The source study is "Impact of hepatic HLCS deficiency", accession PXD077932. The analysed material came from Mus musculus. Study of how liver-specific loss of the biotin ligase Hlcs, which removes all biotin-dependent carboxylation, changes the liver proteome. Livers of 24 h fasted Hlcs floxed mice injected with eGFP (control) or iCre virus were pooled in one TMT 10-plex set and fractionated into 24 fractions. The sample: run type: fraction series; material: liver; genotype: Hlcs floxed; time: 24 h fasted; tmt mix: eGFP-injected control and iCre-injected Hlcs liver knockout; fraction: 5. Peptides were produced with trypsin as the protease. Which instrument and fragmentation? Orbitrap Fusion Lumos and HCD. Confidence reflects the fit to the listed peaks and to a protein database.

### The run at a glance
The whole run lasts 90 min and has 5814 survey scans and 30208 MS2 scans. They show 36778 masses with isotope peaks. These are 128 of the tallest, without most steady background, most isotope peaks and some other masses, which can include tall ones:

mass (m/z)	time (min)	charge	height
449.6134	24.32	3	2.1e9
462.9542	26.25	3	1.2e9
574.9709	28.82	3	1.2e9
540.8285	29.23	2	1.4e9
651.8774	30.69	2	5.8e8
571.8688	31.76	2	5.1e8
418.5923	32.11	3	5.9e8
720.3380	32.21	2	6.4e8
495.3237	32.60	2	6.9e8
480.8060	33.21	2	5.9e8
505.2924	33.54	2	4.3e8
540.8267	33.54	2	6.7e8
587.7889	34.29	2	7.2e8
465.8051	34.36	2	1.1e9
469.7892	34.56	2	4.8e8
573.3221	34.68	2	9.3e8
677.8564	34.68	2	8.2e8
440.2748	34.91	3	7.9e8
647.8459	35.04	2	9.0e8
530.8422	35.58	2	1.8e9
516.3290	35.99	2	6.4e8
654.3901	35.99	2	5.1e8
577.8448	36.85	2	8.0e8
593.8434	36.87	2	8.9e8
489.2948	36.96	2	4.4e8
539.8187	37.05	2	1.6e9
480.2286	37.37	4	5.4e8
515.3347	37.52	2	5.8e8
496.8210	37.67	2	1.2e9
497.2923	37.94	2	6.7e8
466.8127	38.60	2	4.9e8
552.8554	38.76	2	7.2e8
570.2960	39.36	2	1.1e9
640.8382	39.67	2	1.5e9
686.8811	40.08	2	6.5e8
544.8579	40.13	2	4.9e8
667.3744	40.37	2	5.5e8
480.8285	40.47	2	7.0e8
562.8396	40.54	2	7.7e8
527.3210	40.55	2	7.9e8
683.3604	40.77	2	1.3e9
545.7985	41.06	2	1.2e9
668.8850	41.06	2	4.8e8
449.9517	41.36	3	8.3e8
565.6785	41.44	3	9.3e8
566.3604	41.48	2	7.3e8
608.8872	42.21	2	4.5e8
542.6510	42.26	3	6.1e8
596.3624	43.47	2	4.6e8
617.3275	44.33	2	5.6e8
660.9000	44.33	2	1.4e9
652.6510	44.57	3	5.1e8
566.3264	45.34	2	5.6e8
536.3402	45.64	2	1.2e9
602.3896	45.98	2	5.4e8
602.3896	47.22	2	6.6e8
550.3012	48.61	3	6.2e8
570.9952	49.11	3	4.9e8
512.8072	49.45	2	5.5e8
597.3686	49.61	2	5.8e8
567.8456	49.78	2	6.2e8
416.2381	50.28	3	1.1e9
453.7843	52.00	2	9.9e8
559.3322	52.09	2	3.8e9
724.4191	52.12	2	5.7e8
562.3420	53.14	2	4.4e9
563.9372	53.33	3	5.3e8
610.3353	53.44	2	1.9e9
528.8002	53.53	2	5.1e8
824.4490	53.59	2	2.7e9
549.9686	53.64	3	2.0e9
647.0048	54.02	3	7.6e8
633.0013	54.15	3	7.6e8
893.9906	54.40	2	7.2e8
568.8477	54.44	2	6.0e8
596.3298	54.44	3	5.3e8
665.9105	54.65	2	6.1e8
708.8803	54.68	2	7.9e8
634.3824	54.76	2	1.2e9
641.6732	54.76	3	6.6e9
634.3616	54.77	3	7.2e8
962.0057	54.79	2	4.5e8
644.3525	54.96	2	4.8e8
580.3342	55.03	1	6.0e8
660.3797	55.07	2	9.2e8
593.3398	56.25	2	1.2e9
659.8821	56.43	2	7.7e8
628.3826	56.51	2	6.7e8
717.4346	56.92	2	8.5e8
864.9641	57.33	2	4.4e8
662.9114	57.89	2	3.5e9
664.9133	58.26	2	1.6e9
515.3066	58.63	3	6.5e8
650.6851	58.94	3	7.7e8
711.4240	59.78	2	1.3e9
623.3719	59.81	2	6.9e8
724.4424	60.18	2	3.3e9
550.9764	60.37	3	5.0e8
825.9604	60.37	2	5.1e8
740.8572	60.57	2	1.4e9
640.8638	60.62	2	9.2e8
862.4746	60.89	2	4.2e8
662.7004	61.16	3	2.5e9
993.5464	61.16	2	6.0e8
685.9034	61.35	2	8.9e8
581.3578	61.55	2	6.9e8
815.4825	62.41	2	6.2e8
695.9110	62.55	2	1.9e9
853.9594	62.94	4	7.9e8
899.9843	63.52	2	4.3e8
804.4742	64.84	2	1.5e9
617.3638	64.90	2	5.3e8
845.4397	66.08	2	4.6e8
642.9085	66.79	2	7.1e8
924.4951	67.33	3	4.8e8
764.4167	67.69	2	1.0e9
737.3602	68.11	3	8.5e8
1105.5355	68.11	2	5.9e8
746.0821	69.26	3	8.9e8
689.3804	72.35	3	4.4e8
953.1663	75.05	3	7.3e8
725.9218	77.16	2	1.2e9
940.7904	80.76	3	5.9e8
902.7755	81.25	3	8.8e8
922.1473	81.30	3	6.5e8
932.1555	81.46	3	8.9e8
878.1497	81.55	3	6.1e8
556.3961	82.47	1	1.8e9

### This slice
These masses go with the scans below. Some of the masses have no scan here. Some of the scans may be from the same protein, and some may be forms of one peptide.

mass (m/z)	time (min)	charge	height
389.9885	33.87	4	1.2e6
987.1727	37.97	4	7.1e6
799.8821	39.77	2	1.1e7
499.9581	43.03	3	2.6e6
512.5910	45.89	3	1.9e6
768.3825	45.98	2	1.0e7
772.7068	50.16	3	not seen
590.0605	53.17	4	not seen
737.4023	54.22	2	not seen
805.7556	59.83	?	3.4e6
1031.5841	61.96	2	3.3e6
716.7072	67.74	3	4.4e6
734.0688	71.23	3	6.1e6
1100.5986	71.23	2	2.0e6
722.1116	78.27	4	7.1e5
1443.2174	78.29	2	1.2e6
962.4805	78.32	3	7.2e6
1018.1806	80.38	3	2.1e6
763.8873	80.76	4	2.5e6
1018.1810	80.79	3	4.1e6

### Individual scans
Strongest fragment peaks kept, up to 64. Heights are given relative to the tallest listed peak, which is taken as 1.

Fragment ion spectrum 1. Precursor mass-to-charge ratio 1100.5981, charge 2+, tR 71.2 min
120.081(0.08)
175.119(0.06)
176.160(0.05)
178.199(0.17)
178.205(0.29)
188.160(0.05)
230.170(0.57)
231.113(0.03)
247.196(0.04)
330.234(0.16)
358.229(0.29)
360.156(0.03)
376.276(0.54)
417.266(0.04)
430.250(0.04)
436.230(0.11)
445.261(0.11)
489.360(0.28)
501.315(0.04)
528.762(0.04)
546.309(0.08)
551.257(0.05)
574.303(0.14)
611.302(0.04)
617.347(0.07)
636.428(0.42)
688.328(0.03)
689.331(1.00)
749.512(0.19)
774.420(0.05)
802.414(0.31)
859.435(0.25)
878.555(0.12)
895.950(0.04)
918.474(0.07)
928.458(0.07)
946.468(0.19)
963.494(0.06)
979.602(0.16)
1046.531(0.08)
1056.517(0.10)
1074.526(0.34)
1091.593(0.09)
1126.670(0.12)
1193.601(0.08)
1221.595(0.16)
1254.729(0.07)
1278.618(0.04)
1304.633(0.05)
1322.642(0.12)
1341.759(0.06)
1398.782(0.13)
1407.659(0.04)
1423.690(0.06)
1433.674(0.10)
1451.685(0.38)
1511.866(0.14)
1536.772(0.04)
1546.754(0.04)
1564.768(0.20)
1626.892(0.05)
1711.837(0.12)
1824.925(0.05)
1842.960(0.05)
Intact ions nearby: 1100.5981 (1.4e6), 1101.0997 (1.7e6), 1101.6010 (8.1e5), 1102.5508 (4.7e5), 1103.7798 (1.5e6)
Possible identities:
* (tmt)-QSEDLGSQFTEIFIK(tmt): very high, 99%
Peaks accounted for: 120.08 [immonium F] | 230.17 [intact tag] | 330.23 [a1] | 358.23 [b1] | 376.28 [y1] | 417.27 [a2] | 445.26 [b2] | 489.36 [y2] | 546.31 [a3] | 574.30 [b3] | 636.43 [y3] | 689.33 [b4] | 749.51 [y4] | 774.42 [a5] | 802.41 [b5] | 859.44 [b6] | 878.56 [y5] | 918.47 [a7] | 928.46 [b7-H2O] | 946.47 [b7] | 979.60 [y6] | 1046.53 [a8] | 1056.52 [b8-H2O] | 1074.53 [b8] | 1091.59 [precursor-H2O 2+] | 1126.67 [y7] | 1193.60 [a9] | 1221.60 [b9] | 1254.73 [y8] | 1304.63 [b10-H2O] | 1322.64 [b10] | 1341.76 [y9] | 1398.78 [y10] | 1423.69 [a11] | 1433.67 [b11-H2O] | 1451.69 [b11] | 1511.87 [y11] | 1536.77 [a12] | 1546.75 [b12-H2O] | 1564.77 [b12] | 1626.89 [y12] | 1711.84 [b13] | 1824.93 [b14] | 1842.96 [y14]

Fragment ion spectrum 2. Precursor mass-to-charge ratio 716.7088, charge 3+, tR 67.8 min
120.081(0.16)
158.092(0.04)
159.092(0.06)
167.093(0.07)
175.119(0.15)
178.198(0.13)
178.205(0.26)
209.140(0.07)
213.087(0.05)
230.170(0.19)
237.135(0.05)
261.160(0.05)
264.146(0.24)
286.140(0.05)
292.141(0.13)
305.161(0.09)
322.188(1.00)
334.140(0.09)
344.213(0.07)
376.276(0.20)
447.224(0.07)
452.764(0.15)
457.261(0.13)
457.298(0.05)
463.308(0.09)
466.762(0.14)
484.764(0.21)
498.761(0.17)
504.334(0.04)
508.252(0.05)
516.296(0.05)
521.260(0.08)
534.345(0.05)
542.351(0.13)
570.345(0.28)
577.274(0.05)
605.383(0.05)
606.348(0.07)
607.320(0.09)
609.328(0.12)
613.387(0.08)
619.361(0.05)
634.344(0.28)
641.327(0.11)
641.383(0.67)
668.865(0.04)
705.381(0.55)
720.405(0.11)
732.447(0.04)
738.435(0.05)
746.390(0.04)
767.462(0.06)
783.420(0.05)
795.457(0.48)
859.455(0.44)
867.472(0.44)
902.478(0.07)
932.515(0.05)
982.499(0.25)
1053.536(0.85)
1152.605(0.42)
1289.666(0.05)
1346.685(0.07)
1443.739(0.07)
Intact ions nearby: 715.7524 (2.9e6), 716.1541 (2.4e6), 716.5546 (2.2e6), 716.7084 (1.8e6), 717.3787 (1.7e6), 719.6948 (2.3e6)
Possible identities:
* (tmt)-M(ox)GSLAPGHVADFLVADFR: very high, 99%
Peaks accounted for: 120.08 [immonium F] | 158.09 [y1-NH3] | 175.12 [y1] | 209.14 [int(HV-CO)] | 230.17 [intact tag] | 237.14 [int(HV)] | 261.16 [int(FL)] | 286.14 [int(VAD)] | 292.14 [int(PGH)] | 305.16 [y2-NH3] | 322.19 [y2] | 334.14 [int(ADF)] | 447.22 [int(ADFL)] | 457.26 [b3-CH4SO] | 498.76 [b8 2+] | 508.25 [y4] | 521.26 [b3] | 570.35 [b4-CH4SO] | 577.27 [int(PGHVAD)] | 606.35 [a4] | 607.32 [y5] | 634.34 [b4] | 641.33 [b11 2+] | 641.38 [b5-CH4SO] | 705.38 [b5] | 720.41 [y6] | 738.44 [b6-CH4SO] | 795.46 [b7-CH4SO] | 859.46 [b7] | 867.47 [y7] | 932.52 [b8-CH4SO] | 982.50 [y8] | 1053.54 [y9] | 1152.61 [y10] | 1289.67 [y11] | 1346.69 [y12] | 1443.74 [y13]

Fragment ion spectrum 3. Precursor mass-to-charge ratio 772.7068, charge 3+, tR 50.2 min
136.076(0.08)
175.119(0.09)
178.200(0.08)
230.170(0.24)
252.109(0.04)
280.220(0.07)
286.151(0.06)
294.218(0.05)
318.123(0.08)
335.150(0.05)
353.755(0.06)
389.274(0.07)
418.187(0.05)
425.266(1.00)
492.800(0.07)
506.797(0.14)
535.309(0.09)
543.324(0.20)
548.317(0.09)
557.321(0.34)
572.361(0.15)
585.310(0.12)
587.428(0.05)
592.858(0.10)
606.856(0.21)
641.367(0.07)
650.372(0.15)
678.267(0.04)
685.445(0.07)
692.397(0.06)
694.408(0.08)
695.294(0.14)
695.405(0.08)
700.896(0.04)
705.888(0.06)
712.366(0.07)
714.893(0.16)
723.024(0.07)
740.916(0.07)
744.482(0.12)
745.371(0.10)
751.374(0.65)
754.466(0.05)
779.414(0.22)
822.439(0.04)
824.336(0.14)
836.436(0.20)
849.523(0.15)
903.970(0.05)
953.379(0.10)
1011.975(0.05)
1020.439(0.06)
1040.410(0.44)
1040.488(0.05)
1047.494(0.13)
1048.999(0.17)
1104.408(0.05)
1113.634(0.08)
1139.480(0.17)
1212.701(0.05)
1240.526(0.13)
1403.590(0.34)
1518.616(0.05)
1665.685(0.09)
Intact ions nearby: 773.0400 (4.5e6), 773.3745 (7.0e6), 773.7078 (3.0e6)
Possible identities:
* (tmt)-K(tmt)FDYTVSEENYM(ox)C(cam)R: very high, 99%
Peaks accounted for: 136.08 [immonium Y] | 175.12 [y1] | 230.17 [intact tag] | 294.22 [b1 2+] | 318.12 [y2-NH3] | 335.15 [y2] | 418.19 [y3-CH4SO] | 425.27 [b3 2+] | 506.80 [b4 2+] | 548.32 [b5-H2O 2+] | 557.32 [b5 2+] | 587.43 [b1] | 606.86 [b6 2+] | 641.37 [b7-H2O 2+] | 650.37 [b7 2+] | 695.29 [y5-CH4SO] | 705.89 [b8-H2O 2+] | 714.89 [b8 2+] | 751.37 [precursor-CH4SO 3+] | 779.41 [b9 2+] | 824.34 [y6-CH4SO] | 836.44 [b10 2+] | 849.52 [b3] | 953.38 [y7-CH4SO] | 1040.41 [y8-CH4SO] | 1104.41 [y8] | 1113.63 [b5] | 1139.48 [y9-CH4SO] | 1212.70 [b6] | 1240.53 [y10-CH4SO] | 1403.59 [y11-CH4SO] | 1518.62 [y12-CH4SO] | 1665.69 [y13-CH4SO]

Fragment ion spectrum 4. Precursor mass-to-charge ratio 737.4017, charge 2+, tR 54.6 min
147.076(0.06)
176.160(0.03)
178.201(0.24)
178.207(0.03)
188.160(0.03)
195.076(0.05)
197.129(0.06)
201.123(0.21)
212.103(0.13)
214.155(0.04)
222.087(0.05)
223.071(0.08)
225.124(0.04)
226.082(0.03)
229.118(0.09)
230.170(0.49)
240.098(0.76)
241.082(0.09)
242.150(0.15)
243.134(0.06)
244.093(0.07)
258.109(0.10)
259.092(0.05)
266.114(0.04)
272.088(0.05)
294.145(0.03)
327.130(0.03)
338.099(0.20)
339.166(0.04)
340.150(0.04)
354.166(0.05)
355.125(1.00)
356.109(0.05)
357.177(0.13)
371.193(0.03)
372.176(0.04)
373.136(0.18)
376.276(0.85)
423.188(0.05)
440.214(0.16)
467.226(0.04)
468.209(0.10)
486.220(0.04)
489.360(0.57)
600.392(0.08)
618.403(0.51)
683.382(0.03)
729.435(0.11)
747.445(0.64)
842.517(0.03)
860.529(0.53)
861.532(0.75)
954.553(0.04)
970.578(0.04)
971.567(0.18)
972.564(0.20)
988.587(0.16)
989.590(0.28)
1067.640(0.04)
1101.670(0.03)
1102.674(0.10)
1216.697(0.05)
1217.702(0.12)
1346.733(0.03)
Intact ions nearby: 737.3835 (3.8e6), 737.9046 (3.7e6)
Possible identities:
* EQDLQLEELK(tmt): very high, 99%
Peaks accounted for: 201.12 [int(DL-CO)] | 214.16 [int(LQ-CO)] | 225.12 [int(LE-H2O)] | 229.12 [int(DL)] | 230.17 [intact tag] | 240.10 [b2-H2O] | 241.08 [b2-NH3] | 242.15 [int(LQ)] | 243.13 [int(LE)] | 244.09 [int(QD)] | 258.11 [b2] | 259.09 [int(EE)] | 354.17 [int(LEE-H2O)] | 355.13 [b3-H2O] | 356.11 [b3-NH3] | 357.18 [int(QDL)] | 371.19 [int(QLE)] | 372.18 [int(LEE)] | 373.14 [b3] | 376.28 [y1] | 468.21 [b4-H2O] | 486.22 [b4] | 489.36 [y2] | 600.39 [y3-H2O] | 618.40 [y3] | 729.44 [y4-H2O] | 747.45 [y4] | 842.52 [y5-H2O] | 860.53 [y5] | 970.58 [y6-H2O] | 971.57 [y6-NH3] | 972.56 [y6-NH3 M+1] | 988.59 [y6] | 1101.67 [y7] | 1216.70 [y8]

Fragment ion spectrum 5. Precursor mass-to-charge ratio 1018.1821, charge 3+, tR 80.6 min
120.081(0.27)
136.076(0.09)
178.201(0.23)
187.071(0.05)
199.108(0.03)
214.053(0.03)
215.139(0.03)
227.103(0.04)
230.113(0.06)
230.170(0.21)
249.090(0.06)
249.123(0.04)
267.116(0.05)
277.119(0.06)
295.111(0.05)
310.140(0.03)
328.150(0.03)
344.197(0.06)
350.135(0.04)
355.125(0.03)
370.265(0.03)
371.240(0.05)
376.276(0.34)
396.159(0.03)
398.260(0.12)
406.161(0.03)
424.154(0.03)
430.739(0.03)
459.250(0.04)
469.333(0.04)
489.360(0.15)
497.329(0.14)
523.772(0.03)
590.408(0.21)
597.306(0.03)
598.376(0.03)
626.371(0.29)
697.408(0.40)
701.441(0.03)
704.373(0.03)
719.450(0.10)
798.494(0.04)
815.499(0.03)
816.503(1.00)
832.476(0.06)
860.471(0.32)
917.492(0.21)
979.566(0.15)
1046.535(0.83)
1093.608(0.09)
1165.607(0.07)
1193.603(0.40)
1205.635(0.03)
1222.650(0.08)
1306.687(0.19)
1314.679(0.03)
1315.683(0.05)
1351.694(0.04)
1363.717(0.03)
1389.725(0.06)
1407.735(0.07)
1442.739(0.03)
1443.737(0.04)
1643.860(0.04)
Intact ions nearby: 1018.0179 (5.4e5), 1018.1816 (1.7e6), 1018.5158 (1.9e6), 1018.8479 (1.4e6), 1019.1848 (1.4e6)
Possible identities:
* (tmt)-PAVEAYGEFLTM(ox)FEENYPETLK(tmt): very high, 99%
Peaks accounted for: 120.08 [immonium F] | 136.08 [immonium Y] | 187.07 [int(GE)] | 199.11 [int(PE-CO)] | 215.14 [int(LT)] | 227.10 [int(PE)] | 230.17 [intact tag] | 249.09 [int(TM(ox))] | 249.12 [int(EF-CO)] | 267.12 [int(M(ox)F-CO)] | 277.12 [int(EF)] | 295.11 [int(M(ox)F)] | 310.14 [int(PET-H2O)] | 328.15 [int(PET)] | 350.14 [int(YGE)] | 370.27 [a2] | 376.28 [y1] | 396.16 [int(TM(ox)F)] | 398.26 [b2] | 406.16 [int(FEE)] | 424.15 [int(M(ox)FE)] | 469.33 [a3] | 489.36 [y2] | 497.33 [b3] | 590.41 [y3] | 598.38 [a4] | 626.37 [b4] | 697.41 [b5] | 701.44 [y4-H2O] | 719.45 [y4] | 798.49 [y5-H2O] | 816.50 [y5] | 832.48 [a6] | 860.47 [b6] | 917.49 [b7] | 979.57 [y6] | 1046.54 [b8] | 1093.61 [y7] | 1165.61 [a9] | 1193.60 [b9] | 1205.64 [y8-NH3] | 1222.65 [y8] | 1306.69 [b10] | 1351.69 [y9] | 1389.73 [b11-H2O] | 1407.74 [b11]

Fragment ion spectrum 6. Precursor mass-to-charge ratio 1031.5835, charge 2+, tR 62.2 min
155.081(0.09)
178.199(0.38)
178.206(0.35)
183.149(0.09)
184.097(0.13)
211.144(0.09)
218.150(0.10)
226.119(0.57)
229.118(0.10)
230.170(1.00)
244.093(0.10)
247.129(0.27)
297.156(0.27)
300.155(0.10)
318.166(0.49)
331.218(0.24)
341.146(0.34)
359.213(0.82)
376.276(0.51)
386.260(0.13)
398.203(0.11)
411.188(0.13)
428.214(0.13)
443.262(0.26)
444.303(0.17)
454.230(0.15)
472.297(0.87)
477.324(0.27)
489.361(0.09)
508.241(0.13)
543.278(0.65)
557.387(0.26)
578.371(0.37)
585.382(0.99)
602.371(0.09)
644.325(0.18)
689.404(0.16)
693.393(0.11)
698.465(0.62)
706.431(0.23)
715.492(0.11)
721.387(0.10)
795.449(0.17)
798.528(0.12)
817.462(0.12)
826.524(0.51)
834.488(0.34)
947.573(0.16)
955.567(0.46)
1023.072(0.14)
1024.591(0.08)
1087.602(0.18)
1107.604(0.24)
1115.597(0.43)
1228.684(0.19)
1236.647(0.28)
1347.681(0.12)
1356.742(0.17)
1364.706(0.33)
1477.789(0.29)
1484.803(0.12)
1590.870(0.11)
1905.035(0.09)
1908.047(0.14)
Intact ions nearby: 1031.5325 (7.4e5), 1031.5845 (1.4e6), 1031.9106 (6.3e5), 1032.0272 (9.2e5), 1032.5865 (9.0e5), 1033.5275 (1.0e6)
Possible identities:
* (tmt)-ELLLQEC(cam)IQQTTK(tmt): very high, 99%
Peaks accounted for: 230.17 [intact tag] | 331.22 [a1] | 359.21 [b1] | 376.28 [y1] | 444.30 [a2] | 472.30 [b2] | 477.32 [y2] | 557.39 [a3] | 578.37 [y3] | 585.38 [b3] | 689.40 [y4-NH3] | 698.47 [b4] | 706.43 [y4] | 798.53 [a5] | 817.46 [y5-NH3] | 826.52 [b5] | 834.49 [y5] | 947.57 [y6] | 955.57 [b6] | 1023.07 [precursor-NH3 2+] | 1087.60 [a7] | 1107.60 [y7] | 1115.60 [b7] | 1228.68 [b8] | 1236.65 [y8] | 1347.68 [y9-NH3] | 1356.74 [b9] | 1364.71 [y9] | 1477.79 [y10] | 1484.80 [b10] | 1590.87 [y11]

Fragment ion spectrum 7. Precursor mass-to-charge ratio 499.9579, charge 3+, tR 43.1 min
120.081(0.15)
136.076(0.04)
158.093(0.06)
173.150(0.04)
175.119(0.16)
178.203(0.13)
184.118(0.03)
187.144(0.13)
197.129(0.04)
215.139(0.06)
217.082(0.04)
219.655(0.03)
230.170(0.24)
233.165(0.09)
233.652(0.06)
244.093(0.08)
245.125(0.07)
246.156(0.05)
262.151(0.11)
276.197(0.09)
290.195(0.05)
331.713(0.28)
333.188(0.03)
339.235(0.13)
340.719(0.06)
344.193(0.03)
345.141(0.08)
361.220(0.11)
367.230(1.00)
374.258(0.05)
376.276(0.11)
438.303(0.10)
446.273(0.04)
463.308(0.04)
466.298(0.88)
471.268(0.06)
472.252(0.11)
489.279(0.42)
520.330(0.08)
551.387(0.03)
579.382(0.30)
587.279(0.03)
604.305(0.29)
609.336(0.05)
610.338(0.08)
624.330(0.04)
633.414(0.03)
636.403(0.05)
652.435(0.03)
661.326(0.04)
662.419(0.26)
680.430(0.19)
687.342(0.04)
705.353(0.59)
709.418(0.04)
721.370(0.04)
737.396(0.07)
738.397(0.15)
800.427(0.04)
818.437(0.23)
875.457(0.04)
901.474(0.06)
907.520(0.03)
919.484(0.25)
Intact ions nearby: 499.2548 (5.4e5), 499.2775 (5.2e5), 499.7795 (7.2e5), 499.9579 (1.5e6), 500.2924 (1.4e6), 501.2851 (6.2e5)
Possible identities:
* (tmt)-HVLTLTDQVSR: very high, 99%
Peaks accounted for: 158.09 [y1-NH3] | 175.12 [y1] | 184.12 [b1 2+] | 187.14 [int(LT-CO)] | 197.13 [int(LT-H2O)] | 215.14 [int(LT)] | 217.08 [int(TD)] | 230.17 [intact tag] | 233.65 [b2 2+] | 244.09 [int(DQ)] | 245.13 [y2-NH3] | 262.15 [y2] | 290.20 [b3 2+] | 331.71 [b4-H2O 2+] | 339.24 [a1] | 340.72 [b4 2+] | 344.19 [y3-NH3] | 345.14 [int(TDQ)] | 361.22 [y3] | 367.23 [b1] | 438.30 [a2] | 466.30 [b2] | 471.27 [y4-H2O] | 472.25 [y4-NH3] | 489.28 [y4] | 551.39 [a3] | 579.38 [b3] | 587.28 [y5-NH3] | 604.31 [y5] | 652.44 [a4] | 662.42 [b4-H2O] | 680.43 [b4] | 687.34 [y6-H2O] | 705.35 [y6] | 800.43 [y7-H2O] | 818.44 [y7] | 901.47 [y8-H2O] | 919.48 [y8]

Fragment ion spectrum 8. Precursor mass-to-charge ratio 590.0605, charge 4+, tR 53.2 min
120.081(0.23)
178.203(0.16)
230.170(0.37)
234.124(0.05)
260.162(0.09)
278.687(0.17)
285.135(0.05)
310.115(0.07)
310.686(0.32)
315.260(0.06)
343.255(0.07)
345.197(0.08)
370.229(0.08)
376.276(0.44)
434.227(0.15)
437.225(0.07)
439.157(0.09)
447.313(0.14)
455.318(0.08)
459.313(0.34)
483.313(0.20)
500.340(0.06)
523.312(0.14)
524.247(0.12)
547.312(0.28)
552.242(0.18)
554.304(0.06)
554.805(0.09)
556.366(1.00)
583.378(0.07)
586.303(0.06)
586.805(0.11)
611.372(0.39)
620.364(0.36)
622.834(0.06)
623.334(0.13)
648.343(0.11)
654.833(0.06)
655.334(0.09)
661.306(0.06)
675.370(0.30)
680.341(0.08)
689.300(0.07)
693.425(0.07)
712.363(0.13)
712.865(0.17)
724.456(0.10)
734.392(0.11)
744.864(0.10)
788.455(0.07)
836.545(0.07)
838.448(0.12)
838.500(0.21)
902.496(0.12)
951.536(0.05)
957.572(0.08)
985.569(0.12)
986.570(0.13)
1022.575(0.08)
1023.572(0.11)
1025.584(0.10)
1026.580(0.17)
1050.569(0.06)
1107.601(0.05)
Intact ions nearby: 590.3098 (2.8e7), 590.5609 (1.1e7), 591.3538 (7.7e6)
Possible identities:
* (tmt)-M(ox)GLQINFHGDELHPM(ox)K(tmt): very high, 99%
Peaks accounted for: 120.08 [immonium F] | 230.17 [intact tag] | 278.69 [y3-CH4SO 2+] | 310.12 [int(HGD)] | 310.69 [y3 2+] | 370.23 [b2-CH4SO] | 376.28 [y1] | 434.23 [b2] | 439.16 [int(HGDE)] | 459.31 [y2-CH4SO] | 483.31 [b3-CH4SO] | 523.31 [y2] | 547.31 [b3] | 554.30 [y8-CH4SO 2+] | 556.37 [y3-CH4SO] | 586.30 [y8 2+] | 611.37 [b4-CH4SO] | 620.36 [y3] | 622.83 [y9-CH4SO 2+] | 654.83 [y9 2+] | 655.33 [y9 2+ M+1] | 675.37 [b4] | 693.43 [y4-CH4SO] | 724.46 [b5-CH4SO] | 788.46 [b5] | 838.50 [b6-CH4SO] | 902.50 [b6] | 985.57 [b7-CH4SO] | 986.57 [b7-CH4SO M+1] | 1107.60 [y8-CH4SO]

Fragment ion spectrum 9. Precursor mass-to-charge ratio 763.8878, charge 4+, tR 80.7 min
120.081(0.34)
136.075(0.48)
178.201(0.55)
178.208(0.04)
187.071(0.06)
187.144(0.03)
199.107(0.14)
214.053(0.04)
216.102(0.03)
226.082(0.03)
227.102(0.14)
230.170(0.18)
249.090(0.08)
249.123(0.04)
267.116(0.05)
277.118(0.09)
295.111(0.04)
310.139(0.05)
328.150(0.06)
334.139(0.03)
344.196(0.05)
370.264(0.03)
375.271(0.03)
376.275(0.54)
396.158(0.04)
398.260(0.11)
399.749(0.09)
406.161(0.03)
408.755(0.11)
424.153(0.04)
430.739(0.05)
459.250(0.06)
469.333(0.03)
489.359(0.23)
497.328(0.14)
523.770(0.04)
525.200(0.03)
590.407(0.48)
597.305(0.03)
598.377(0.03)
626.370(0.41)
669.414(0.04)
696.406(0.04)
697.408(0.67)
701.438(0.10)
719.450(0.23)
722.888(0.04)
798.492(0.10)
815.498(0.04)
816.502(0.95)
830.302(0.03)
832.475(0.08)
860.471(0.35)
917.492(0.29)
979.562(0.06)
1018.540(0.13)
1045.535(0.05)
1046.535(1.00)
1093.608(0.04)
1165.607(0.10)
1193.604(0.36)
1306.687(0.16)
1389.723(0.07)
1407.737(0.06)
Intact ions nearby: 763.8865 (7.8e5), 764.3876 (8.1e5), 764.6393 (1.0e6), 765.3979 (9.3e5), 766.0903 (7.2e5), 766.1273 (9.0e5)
Same neutral mass as scan 5, at another charge and at about the same time. Recurring here: scan 5's b11, y1, y2, y3, y4, y5, y6 and y7.
Possible identities:
* (tmt)-PAVEAYGEFLTM(ox)FEENYPETLK(tmt): very high, 99%
Peaks accounted for: 120.08 [immonium F] | 136.08 [immonium Y] | 187.07 [int(GE)] | 199.11 [int(PE-CO)] | 227.10 [int(PE)] | 230.17 [intact tag] | 249.09 [int(TM(ox))] | 249.12 [int(EF-CO)] | 267.12 [int(M(ox)F-CO)] | 277.12 [int(EF)] | 295.11 [int(M(ox)F)] | 310.14 [int(PET-H2O)] | 328.15 [int(PET)] | 334.14 [int(GEF)] | 370.26 [a2] | 376.28 [y1] | 396.16 [int(TM(ox)F)] | 398.26 [b2] | 399.75 [y5-H2O 2+] | 406.16 [int(FEE)] | 408.76 [y5 2+] | 424.15 [int(M(ox)FE)] | 469.33 [a3] | 489.36 [y2] | 497.33 [b3] | 525.20 [int(TM(ox)FE)] | 590.41 [y3] | 598.38 [a4] | 626.37 [b4] | 669.41 [a5] | 697.41 [b5] | 701.44 [y4-H2O] | 719.45 [y4] | 798.49 [y5-H2O] | 816.50 [y5] | 832.48 [a6] | 860.47 [b6] | 917.49 [b7] | 979.56 [y6] | 1018.54 [a8] | 1046.54 [b8] | 1093.61 [y7] | 1165.61 [a9] | 1193.60 [b9] | 1306.69 [b10] | 1389.72 [b11-H2O] | 1407.74 [b11]

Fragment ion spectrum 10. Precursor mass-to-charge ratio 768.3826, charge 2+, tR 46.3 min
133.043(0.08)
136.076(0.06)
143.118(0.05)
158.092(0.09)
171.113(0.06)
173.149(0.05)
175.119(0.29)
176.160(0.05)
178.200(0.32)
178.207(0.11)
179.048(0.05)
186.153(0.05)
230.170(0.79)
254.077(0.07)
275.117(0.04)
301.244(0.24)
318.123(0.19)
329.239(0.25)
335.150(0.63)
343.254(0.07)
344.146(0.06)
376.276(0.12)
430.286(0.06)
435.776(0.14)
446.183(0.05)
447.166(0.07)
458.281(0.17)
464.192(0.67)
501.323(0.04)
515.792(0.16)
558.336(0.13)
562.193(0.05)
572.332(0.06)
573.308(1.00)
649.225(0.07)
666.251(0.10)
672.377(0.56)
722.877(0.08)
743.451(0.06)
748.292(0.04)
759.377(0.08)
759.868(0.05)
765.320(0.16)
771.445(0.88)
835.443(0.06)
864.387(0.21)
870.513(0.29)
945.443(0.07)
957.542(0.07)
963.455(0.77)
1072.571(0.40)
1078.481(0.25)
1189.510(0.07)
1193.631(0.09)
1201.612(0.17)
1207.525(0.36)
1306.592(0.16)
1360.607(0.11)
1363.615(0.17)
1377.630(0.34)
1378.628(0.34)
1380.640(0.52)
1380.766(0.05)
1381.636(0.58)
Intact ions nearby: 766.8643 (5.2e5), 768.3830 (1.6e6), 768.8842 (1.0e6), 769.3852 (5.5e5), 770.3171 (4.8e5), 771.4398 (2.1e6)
Possible identities:
* (tmt)-VEDVVVSDEC(cam)R: very high, 99%
Peaks accounted for: 133.04 [immonium C(cam)] | 158.09 [y1-NH3] | 175.12 [y1] | 230.17 [intact tag] | 301.24 [a1] | 318.12 [y2-NH3] | 329.24 [b1] | 335.15 [y2] | 344.15 [int(EDV)] | 430.29 [a2] | 446.18 [y3-H2O] | 447.17 [y3-NH3] | 458.28 [b2] | 464.19 [y3] | 562.19 [y4-NH3] | 573.31 [b3] | 649.23 [y5-NH3] | 666.25 [y5] | 672.38 [b4] | 743.45 [a5] | 748.29 [y6-NH3] | 759.38 [precursor-H2O 2+] | 759.87 [precursor-NH3 2+] | 765.32 [y6] | 771.45 [b5] | 864.39 [y7] | 870.51 [b6] | 945.44 [y8-H2O] | 957.54 [b7] | 963.46 [y8] | 1072.57 [b8] | 1078.48 [y9] | 1189.51 [y10-H2O] | 1201.61 [b9] | 1207.53 [y10]

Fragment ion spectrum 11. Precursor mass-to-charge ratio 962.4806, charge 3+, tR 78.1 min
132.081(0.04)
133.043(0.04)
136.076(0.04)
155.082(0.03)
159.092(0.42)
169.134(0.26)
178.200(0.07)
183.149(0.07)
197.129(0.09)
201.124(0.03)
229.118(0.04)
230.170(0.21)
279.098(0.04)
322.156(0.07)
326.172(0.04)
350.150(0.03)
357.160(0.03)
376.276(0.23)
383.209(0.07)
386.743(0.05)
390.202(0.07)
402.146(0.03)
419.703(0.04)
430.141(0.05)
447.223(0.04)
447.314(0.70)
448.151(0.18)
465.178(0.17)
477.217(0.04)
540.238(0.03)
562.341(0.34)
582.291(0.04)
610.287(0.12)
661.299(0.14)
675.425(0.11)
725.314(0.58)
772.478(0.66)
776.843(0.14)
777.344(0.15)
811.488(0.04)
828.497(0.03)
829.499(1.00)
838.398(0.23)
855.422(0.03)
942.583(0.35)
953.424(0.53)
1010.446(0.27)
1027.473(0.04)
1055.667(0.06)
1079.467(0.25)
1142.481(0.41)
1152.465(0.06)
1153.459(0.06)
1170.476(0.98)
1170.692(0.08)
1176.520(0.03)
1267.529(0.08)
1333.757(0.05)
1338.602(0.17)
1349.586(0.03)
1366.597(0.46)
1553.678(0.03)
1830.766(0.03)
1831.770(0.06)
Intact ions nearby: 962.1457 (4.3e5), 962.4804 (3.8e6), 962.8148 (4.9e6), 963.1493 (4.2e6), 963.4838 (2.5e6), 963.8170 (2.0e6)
Possible identities:
* (tmt)-C(cam)GYDLDGC(cam)PVWYDIIGPLDAK(tmt): very high, 99%
Peaks accounted for: 133.04 [immonium C(cam)] | 136.08 [immonium Y] | 155.08 [int(GP)] | 159.09 [immonium W] | 169.13 [int(PV-CO)] | 197.13 [int(PV)] | 201.12 [int(DL-CO)] | 229.12 [int(DL)] | 230.17 [intact tag] | 279.10 [int(YD)] | 322.16 [int(WY-CO)] | 326.17 [int(PLD)] | 350.15 [int(WY)] | 357.16 [int(C(cam)PV)] | 376.28 [y1] | 383.21 [int(PVW)] | 386.74 [y5 2+] | 390.20 [b1] | 430.14 [int(DGC(cam)P)] | 447.22 [b2] | 447.31 [y2] | 465.18 [int(WYD)] | 562.34 [y3] | 582.29 [a3] | 610.29 [b3] | 661.30 [int(PVWYD)] | 675.43 [y4] | 725.31 [b4] | 772.48 [y5] | 811.49 [y6-H2O] | 829.50 [y6] | 838.40 [b5] | 942.58 [y7] | 953.42 [b6] | 1010.45 [b7] | 1055.67 [y8] | 1142.48 [a8] | 1152.47 [b8-H2O] | 1153.46 [b8-H2O M+1] | 1170.48 [b8] | 1170.69 [y9] | 1267.53 [b9] | 1333.76 [y10] | 1338.60 [a10] | 1366.60 [b10] | 1830.77 [b13] | 1831.77 [b13 M+1]

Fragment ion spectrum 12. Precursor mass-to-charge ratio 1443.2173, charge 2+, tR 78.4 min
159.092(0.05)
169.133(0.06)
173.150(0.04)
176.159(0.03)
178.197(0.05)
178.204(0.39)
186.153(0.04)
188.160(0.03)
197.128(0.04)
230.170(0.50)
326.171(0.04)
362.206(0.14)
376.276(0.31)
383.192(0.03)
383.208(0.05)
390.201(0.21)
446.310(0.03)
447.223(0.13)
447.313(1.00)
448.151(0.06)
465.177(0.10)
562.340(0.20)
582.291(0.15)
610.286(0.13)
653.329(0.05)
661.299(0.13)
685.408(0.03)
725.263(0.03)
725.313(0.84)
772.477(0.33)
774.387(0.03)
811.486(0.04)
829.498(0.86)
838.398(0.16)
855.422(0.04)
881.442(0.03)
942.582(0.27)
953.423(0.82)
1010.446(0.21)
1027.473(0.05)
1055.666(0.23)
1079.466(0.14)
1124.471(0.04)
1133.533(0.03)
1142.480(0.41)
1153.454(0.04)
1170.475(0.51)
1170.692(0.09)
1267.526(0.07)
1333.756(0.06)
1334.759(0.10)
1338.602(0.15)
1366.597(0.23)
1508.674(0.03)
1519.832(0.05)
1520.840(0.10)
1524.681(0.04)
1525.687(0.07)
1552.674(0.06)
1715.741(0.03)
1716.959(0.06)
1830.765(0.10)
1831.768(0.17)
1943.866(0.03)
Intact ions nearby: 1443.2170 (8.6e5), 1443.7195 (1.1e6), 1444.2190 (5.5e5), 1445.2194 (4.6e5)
The same neutral mass as scan 11, in a different charge state and at about the same time. Shared peaks include scan 11's y2, y3, y5, y6, y7, y8, y9 and y10.
Possible identities:
* (tmt)-C(cam)GYDLDGC(cam)PVWYDIIGPLDAK(tmt): very high, 99%
Peaks accounted for: 159.09 [immonium W] | 169.13 [int(PV-CO)] | 197.13 [int(PV)] | 230.17 [intact tag] | 326.17 [int(PLD)] | 362.21 [a1] | 376.28 [y1] | 383.19 [int(GPLD)] | 383.21 [int(PVW)] | 390.20 [b1] | 447.22 [b2] | 447.31 [y2] | 465.18 [int(WYD)] | 562.34 [y3] | 582.29 [a3] | 610.29 [b3] | 661.30 [int(PVWYD)] | 725.31 [b4] | 772.48 [y5] | 774.39 [int(PVWYDI)] | 811.49 [y6-H2O] | 829.50 [y6] | 838.40 [b5] | 942.58 [y7] | 953.42 [b6] | 1010.45 [b7] | 1055.67 [y8] | 1142.48 [a8] | 1170.48 [b8] | 1170.69 [y9] | 1267.53 [b9] | 1333.76 [y10] | 1334.76 [y10 M+1] | 1338.60 [a10] | 1366.60 [b10] | 1519.83 [y11] | 1524.68 [a11] | 1525.69 [a11 M+1] | 1552.67 [b11] | 1715.74 [b12] | 1830.77 [b13] | 1831.77 [b13 M+1] | 1943.87 [b14]

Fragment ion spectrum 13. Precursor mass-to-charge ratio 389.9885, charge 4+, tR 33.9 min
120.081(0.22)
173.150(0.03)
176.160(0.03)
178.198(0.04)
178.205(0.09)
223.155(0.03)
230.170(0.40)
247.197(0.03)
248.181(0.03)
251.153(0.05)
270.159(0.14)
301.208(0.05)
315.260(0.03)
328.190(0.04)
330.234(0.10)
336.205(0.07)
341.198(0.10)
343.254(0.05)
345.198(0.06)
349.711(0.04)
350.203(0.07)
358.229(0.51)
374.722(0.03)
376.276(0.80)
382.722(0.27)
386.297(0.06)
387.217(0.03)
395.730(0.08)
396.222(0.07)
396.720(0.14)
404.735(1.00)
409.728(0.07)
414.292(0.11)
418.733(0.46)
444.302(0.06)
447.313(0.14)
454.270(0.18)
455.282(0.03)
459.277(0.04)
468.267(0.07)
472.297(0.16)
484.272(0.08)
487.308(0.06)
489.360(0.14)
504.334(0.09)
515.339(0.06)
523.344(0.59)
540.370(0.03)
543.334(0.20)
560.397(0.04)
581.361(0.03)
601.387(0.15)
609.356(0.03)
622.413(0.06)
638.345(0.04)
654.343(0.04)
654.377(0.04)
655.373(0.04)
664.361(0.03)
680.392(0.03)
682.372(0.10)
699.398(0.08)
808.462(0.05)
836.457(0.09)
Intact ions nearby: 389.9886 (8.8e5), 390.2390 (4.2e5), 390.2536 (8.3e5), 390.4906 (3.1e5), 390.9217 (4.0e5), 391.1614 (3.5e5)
Possible identities:
* (tmt)-DRPTHVVFK(tmt): very high, 99%
Peaks accounted for: 120.08 [immonium F] | 230.17 [intact tag] | 251.15 [b2 2+] | 336.21 [int(HVV)] | 341.20 [b4-H2O 2+] | 345.20 [b1] | 350.20 [b4 2+] | 376.28 [y1] | 409.73 [b5-H2O 2+] | 418.73 [b5 2+] | 468.27 [b6 2+] | 484.27 [b2-NH3] | 523.34 [y2] | 622.41 [y3] | 682.37 [b4-NH3] | 699.40 [b4] | 808.46 [a5] | 836.46 [b5]

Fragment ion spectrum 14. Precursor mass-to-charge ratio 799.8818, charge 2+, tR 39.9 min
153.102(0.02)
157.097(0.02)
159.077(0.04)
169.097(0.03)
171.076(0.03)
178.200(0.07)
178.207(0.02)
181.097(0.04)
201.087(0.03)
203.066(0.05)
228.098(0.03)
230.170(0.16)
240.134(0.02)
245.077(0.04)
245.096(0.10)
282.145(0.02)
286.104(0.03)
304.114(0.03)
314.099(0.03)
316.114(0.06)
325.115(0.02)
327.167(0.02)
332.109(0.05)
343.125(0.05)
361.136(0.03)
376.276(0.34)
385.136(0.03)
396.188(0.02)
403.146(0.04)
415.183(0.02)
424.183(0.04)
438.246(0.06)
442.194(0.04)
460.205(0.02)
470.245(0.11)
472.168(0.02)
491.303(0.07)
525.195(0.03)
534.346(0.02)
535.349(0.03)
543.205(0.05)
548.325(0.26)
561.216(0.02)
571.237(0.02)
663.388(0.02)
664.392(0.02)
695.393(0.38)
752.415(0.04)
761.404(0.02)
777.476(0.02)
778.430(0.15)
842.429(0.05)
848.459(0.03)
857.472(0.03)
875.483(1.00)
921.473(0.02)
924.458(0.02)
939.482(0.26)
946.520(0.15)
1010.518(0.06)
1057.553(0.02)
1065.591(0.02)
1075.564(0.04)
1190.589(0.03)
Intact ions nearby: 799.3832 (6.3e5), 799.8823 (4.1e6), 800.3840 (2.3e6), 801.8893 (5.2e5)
Possible identities:
* VGTSDEAPM(ox)FGDK(tmt): very high, 99%
Peaks accounted for: 157.10 [b2] | 230.17 [intact tag] | 240.13 [b3-H2O] | 286.10 [int(TSD-H2O)] | 304.11 [int(TSD)] | 314.10 [int(SDE-H2O)] | 316.11 [int(DEA)] | 327.17 [b4-H2O] | 332.11 [int(SDE)] | 361.14 [int(GTSD)] | 376.28 [y1] | 403.15 [int(SDEA)] | 438.25 [y6-CH4SO 2+] | 442.19 [b5-H2O] | 460.21 [b5] | 470.25 [y6 2+] | 491.30 [y2] | 548.33 [y3] | 571.24 [b6-H2O] | 695.39 [y4] | 778.43 [y5-CH4SO] | 842.43 [y5] | 875.48 [y6-CH4SO] | 921.47 [y6-H2O] | 939.48 [y6] | 946.52 [y7-CH4SO] | 1010.52 [y7] | 1075.56 [y8-CH4SO] | 1190.59 [y9-CH4SO]

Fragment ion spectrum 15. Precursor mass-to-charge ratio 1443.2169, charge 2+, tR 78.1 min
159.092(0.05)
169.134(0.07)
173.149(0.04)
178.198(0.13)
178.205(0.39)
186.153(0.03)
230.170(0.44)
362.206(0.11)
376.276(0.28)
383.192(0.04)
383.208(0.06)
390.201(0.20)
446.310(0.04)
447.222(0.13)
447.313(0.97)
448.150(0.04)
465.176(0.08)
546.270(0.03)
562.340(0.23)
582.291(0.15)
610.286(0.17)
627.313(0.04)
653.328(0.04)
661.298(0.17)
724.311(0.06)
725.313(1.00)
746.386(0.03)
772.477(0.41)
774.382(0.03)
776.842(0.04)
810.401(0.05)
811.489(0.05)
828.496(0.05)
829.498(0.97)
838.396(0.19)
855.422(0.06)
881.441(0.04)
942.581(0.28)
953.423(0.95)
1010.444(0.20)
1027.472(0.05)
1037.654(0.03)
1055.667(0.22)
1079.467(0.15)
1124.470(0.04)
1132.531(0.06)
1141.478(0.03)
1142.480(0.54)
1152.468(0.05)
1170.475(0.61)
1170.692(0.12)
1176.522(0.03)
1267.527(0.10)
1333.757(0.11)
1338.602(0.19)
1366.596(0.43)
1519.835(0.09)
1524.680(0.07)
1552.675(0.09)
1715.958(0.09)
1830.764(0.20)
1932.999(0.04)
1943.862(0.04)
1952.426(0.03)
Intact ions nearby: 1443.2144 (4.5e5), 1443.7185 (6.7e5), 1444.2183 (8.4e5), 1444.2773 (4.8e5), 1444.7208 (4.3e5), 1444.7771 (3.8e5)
The same neutral mass as scan 11, in a different charge state and at about the same time. The peaks in common include that scan's y2, y3, y5, y6, y7, y8, y9 and y10.
Possible identities:
* (tmt)-C(cam)GYDLDGC(cam)PVWYDIIGPLDAK(tmt): very high, 99%
Peaks accounted for: 159.09 [immonium W] | 230.17 [intact tag] | 362.21 [a1] | 376.28 [y1] | 383.19 [int(GPLD)] | 383.21 [int(PVW)] | 390.20 [b1] | 447.22 [b2] | 447.31 [y2] | 465.18 [int(WYD)] | 546.27 [int(PVWY)] | 562.34 [y3] | 582.29 [a3] | 610.29 [b3] | 661.30 [int(PVWYD)] | 725.31 [b4] | 772.48 [y5] | 774.38 [int(PVWYDI)] | 810.40 [a5] | 811.49 [y6-H2O] | 829.50 [y6] | 838.40 [b5] | 942.58 [y7] | 953.42 [b6] | 1010.44 [b7] | 1037.65 [y8-H2O] | 1055.67 [y8] | 1142.48 [a8] | 1152.47 [b8-H2O] | 1170.48 [b8] | 1170.69 [y9] | 1267.53 [b9] | 1333.76 [y10] | 1338.60 [a10] | 1366.60 [b10] | 1519.84 [y11] | 1524.68 [a11] | 1552.68 [b11] | 1715.96 [y13] | 1830.76 [b13] | 1933.00 [y15] | 1943.86 [b14]

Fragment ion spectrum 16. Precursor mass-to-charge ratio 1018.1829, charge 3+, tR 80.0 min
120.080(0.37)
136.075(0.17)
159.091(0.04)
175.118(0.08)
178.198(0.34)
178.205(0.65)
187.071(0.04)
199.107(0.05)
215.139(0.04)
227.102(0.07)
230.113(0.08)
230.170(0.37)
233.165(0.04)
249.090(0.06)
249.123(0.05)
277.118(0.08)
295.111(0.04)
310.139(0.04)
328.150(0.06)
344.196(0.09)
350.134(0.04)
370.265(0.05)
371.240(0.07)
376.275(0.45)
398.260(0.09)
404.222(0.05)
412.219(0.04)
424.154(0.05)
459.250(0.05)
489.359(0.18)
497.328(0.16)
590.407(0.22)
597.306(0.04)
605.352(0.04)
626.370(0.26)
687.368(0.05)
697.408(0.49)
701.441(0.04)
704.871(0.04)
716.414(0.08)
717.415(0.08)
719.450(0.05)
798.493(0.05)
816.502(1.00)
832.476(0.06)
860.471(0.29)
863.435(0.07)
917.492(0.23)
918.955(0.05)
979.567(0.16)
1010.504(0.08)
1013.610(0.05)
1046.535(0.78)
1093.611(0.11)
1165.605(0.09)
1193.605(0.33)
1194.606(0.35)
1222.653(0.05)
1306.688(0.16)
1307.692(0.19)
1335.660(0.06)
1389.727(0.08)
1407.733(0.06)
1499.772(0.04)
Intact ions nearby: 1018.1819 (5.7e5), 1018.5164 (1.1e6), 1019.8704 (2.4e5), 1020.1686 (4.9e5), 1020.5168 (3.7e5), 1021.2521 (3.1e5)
Same precursor as scan 5. Recurring here: that scan's y1, y2, y3, y4, y5, y6, y7 and y8.
Possible identities:
* (tmt)-PAVEAYGEFLTM(ox)FEENYPETLK(tmt): very high, 99%
Peaks accounted for: 120.08 [immonium F] | 136.08 [immonium Y] | 187.07 [int(GE)] | 199.11 [int(PE-CO)] | 215.14 [int(LT)] | 227.10 [int(PE)] | 230.17 [intact tag] | 249.09 [int(TM(ox))] | 249.12 [int(EF-CO)] | 277.12 [int(EF)] | 295.11 [int(M(ox)F)] | 310.14 [int(PET-H2O)] | 328.15 [int(PET)] | 350.13 [int(YGE)] | 370.27 [a2] | 376.28 [y1] | 398.26 [b2] | 424.15 [int(M(ox)FE)] | 489.36 [y2] | 497.33 [b3] | 590.41 [y3] | 626.37 [b4] | 697.41 [b5] | 701.44 [y4-H2O] | 719.45 [y4] | 798.49 [y5-H2O] | 816.50 [y5] | 832.48 [a6] | 860.47 [b6] | 917.49 [b7] | 979.57 [y6] | 1046.54 [b8] | 1093.61 [y7] | 1165.61 [a9] | 1193.61 [b9] | 1194.61 [b9 M+1] | 1222.65 [y8] | 1306.69 [b10] | 1307.69 [b10 M+1] | 1389.73 [b11-H2O] | 1407.73 [b11]

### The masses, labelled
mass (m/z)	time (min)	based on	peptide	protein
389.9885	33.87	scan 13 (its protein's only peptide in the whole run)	(tmt)-DRPTHVVFK(tmt)	Ibtk (rests on one peptide)
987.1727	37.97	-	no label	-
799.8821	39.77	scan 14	VGTSDEAPM(ox)FGDK(tmt)	Fkbp5
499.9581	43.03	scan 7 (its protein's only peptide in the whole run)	(tmt)-HVLTLTDQVSR	Itgb3 (rests on one peptide)
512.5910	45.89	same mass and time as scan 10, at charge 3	(tmt)-VEDVVVSDEC(cam)R	Gnpnat1
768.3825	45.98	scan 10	(tmt)-VEDVVVSDEC(cam)R	Gnpnat1
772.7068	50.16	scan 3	(tmt)-K(tmt)FDYTVSEENYM(ox)C(cam)R	Gnpnat1
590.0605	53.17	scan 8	(tmt)-M(ox)GLQINFHGDELHPM(ox)K(tmt)	Amdhd1
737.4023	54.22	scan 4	EQDLQLEELK(tmt)	Uso1
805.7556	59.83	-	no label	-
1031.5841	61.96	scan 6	(tmt)-ELLLQEC(cam)IQQTTK(tmt)	Sec14l2
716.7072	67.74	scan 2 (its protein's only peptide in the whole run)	(tmt)-M(ox)GSLAPGHVADFLVADFR	Khk (rests on one peptide)
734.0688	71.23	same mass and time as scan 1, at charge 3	(tmt)-QSEDLGSQFTEIFIK(tmt)	Uso1
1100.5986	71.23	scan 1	(tmt)-QSEDLGSQFTEIFIK(tmt)	Uso1
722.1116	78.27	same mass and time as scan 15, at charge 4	(tmt)-C(cam)GYDLDGC(cam)PVWYDIIGPLDAK(tmt)	Sec14l2
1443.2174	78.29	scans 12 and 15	(tmt)-C(cam)GYDLDGC(cam)PVWYDIIGPLDAK(tmt)	Sec14l2
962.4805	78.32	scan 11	(tmt)-C(cam)GYDLDGC(cam)PVWYDIIGPLDAK(tmt)	Sec14l2
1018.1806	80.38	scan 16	(tmt)-PAVEAYGEFLTM(ox)FEENYPETLK(tmt)	Sec14l2
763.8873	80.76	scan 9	(tmt)-PAVEAYGEFLTM(ox)FEENYPETLK(tmt)	Sec14l2
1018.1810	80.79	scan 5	(tmt)-PAVEAYGEFLTM(ox)FEENYPETLK(tmt)	Sec14l2

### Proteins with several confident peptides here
- Scans 1 and 4: 2 peptides of General vesicular transport factor p115 (Uso1, Q9Z1Z0). These scans cover residues 105-119 and 661-670 of its 959 residues.
- Scans 3 and 10: 2 peptides of Glucosamine 6-phosphate N-acetyltransferase (Gnpnat1, Q9JK38). These scans cover residues 119-129 and 167-180 of its 184 residues.
- Scans 5, 6, 9, 11, 12, 15 and 16: 3 peptides of SEC14-like protein 2 (Sec14l2, Q99J08). These scans cover residues 89-109, 129-141 and 166-187 of its 403 residues.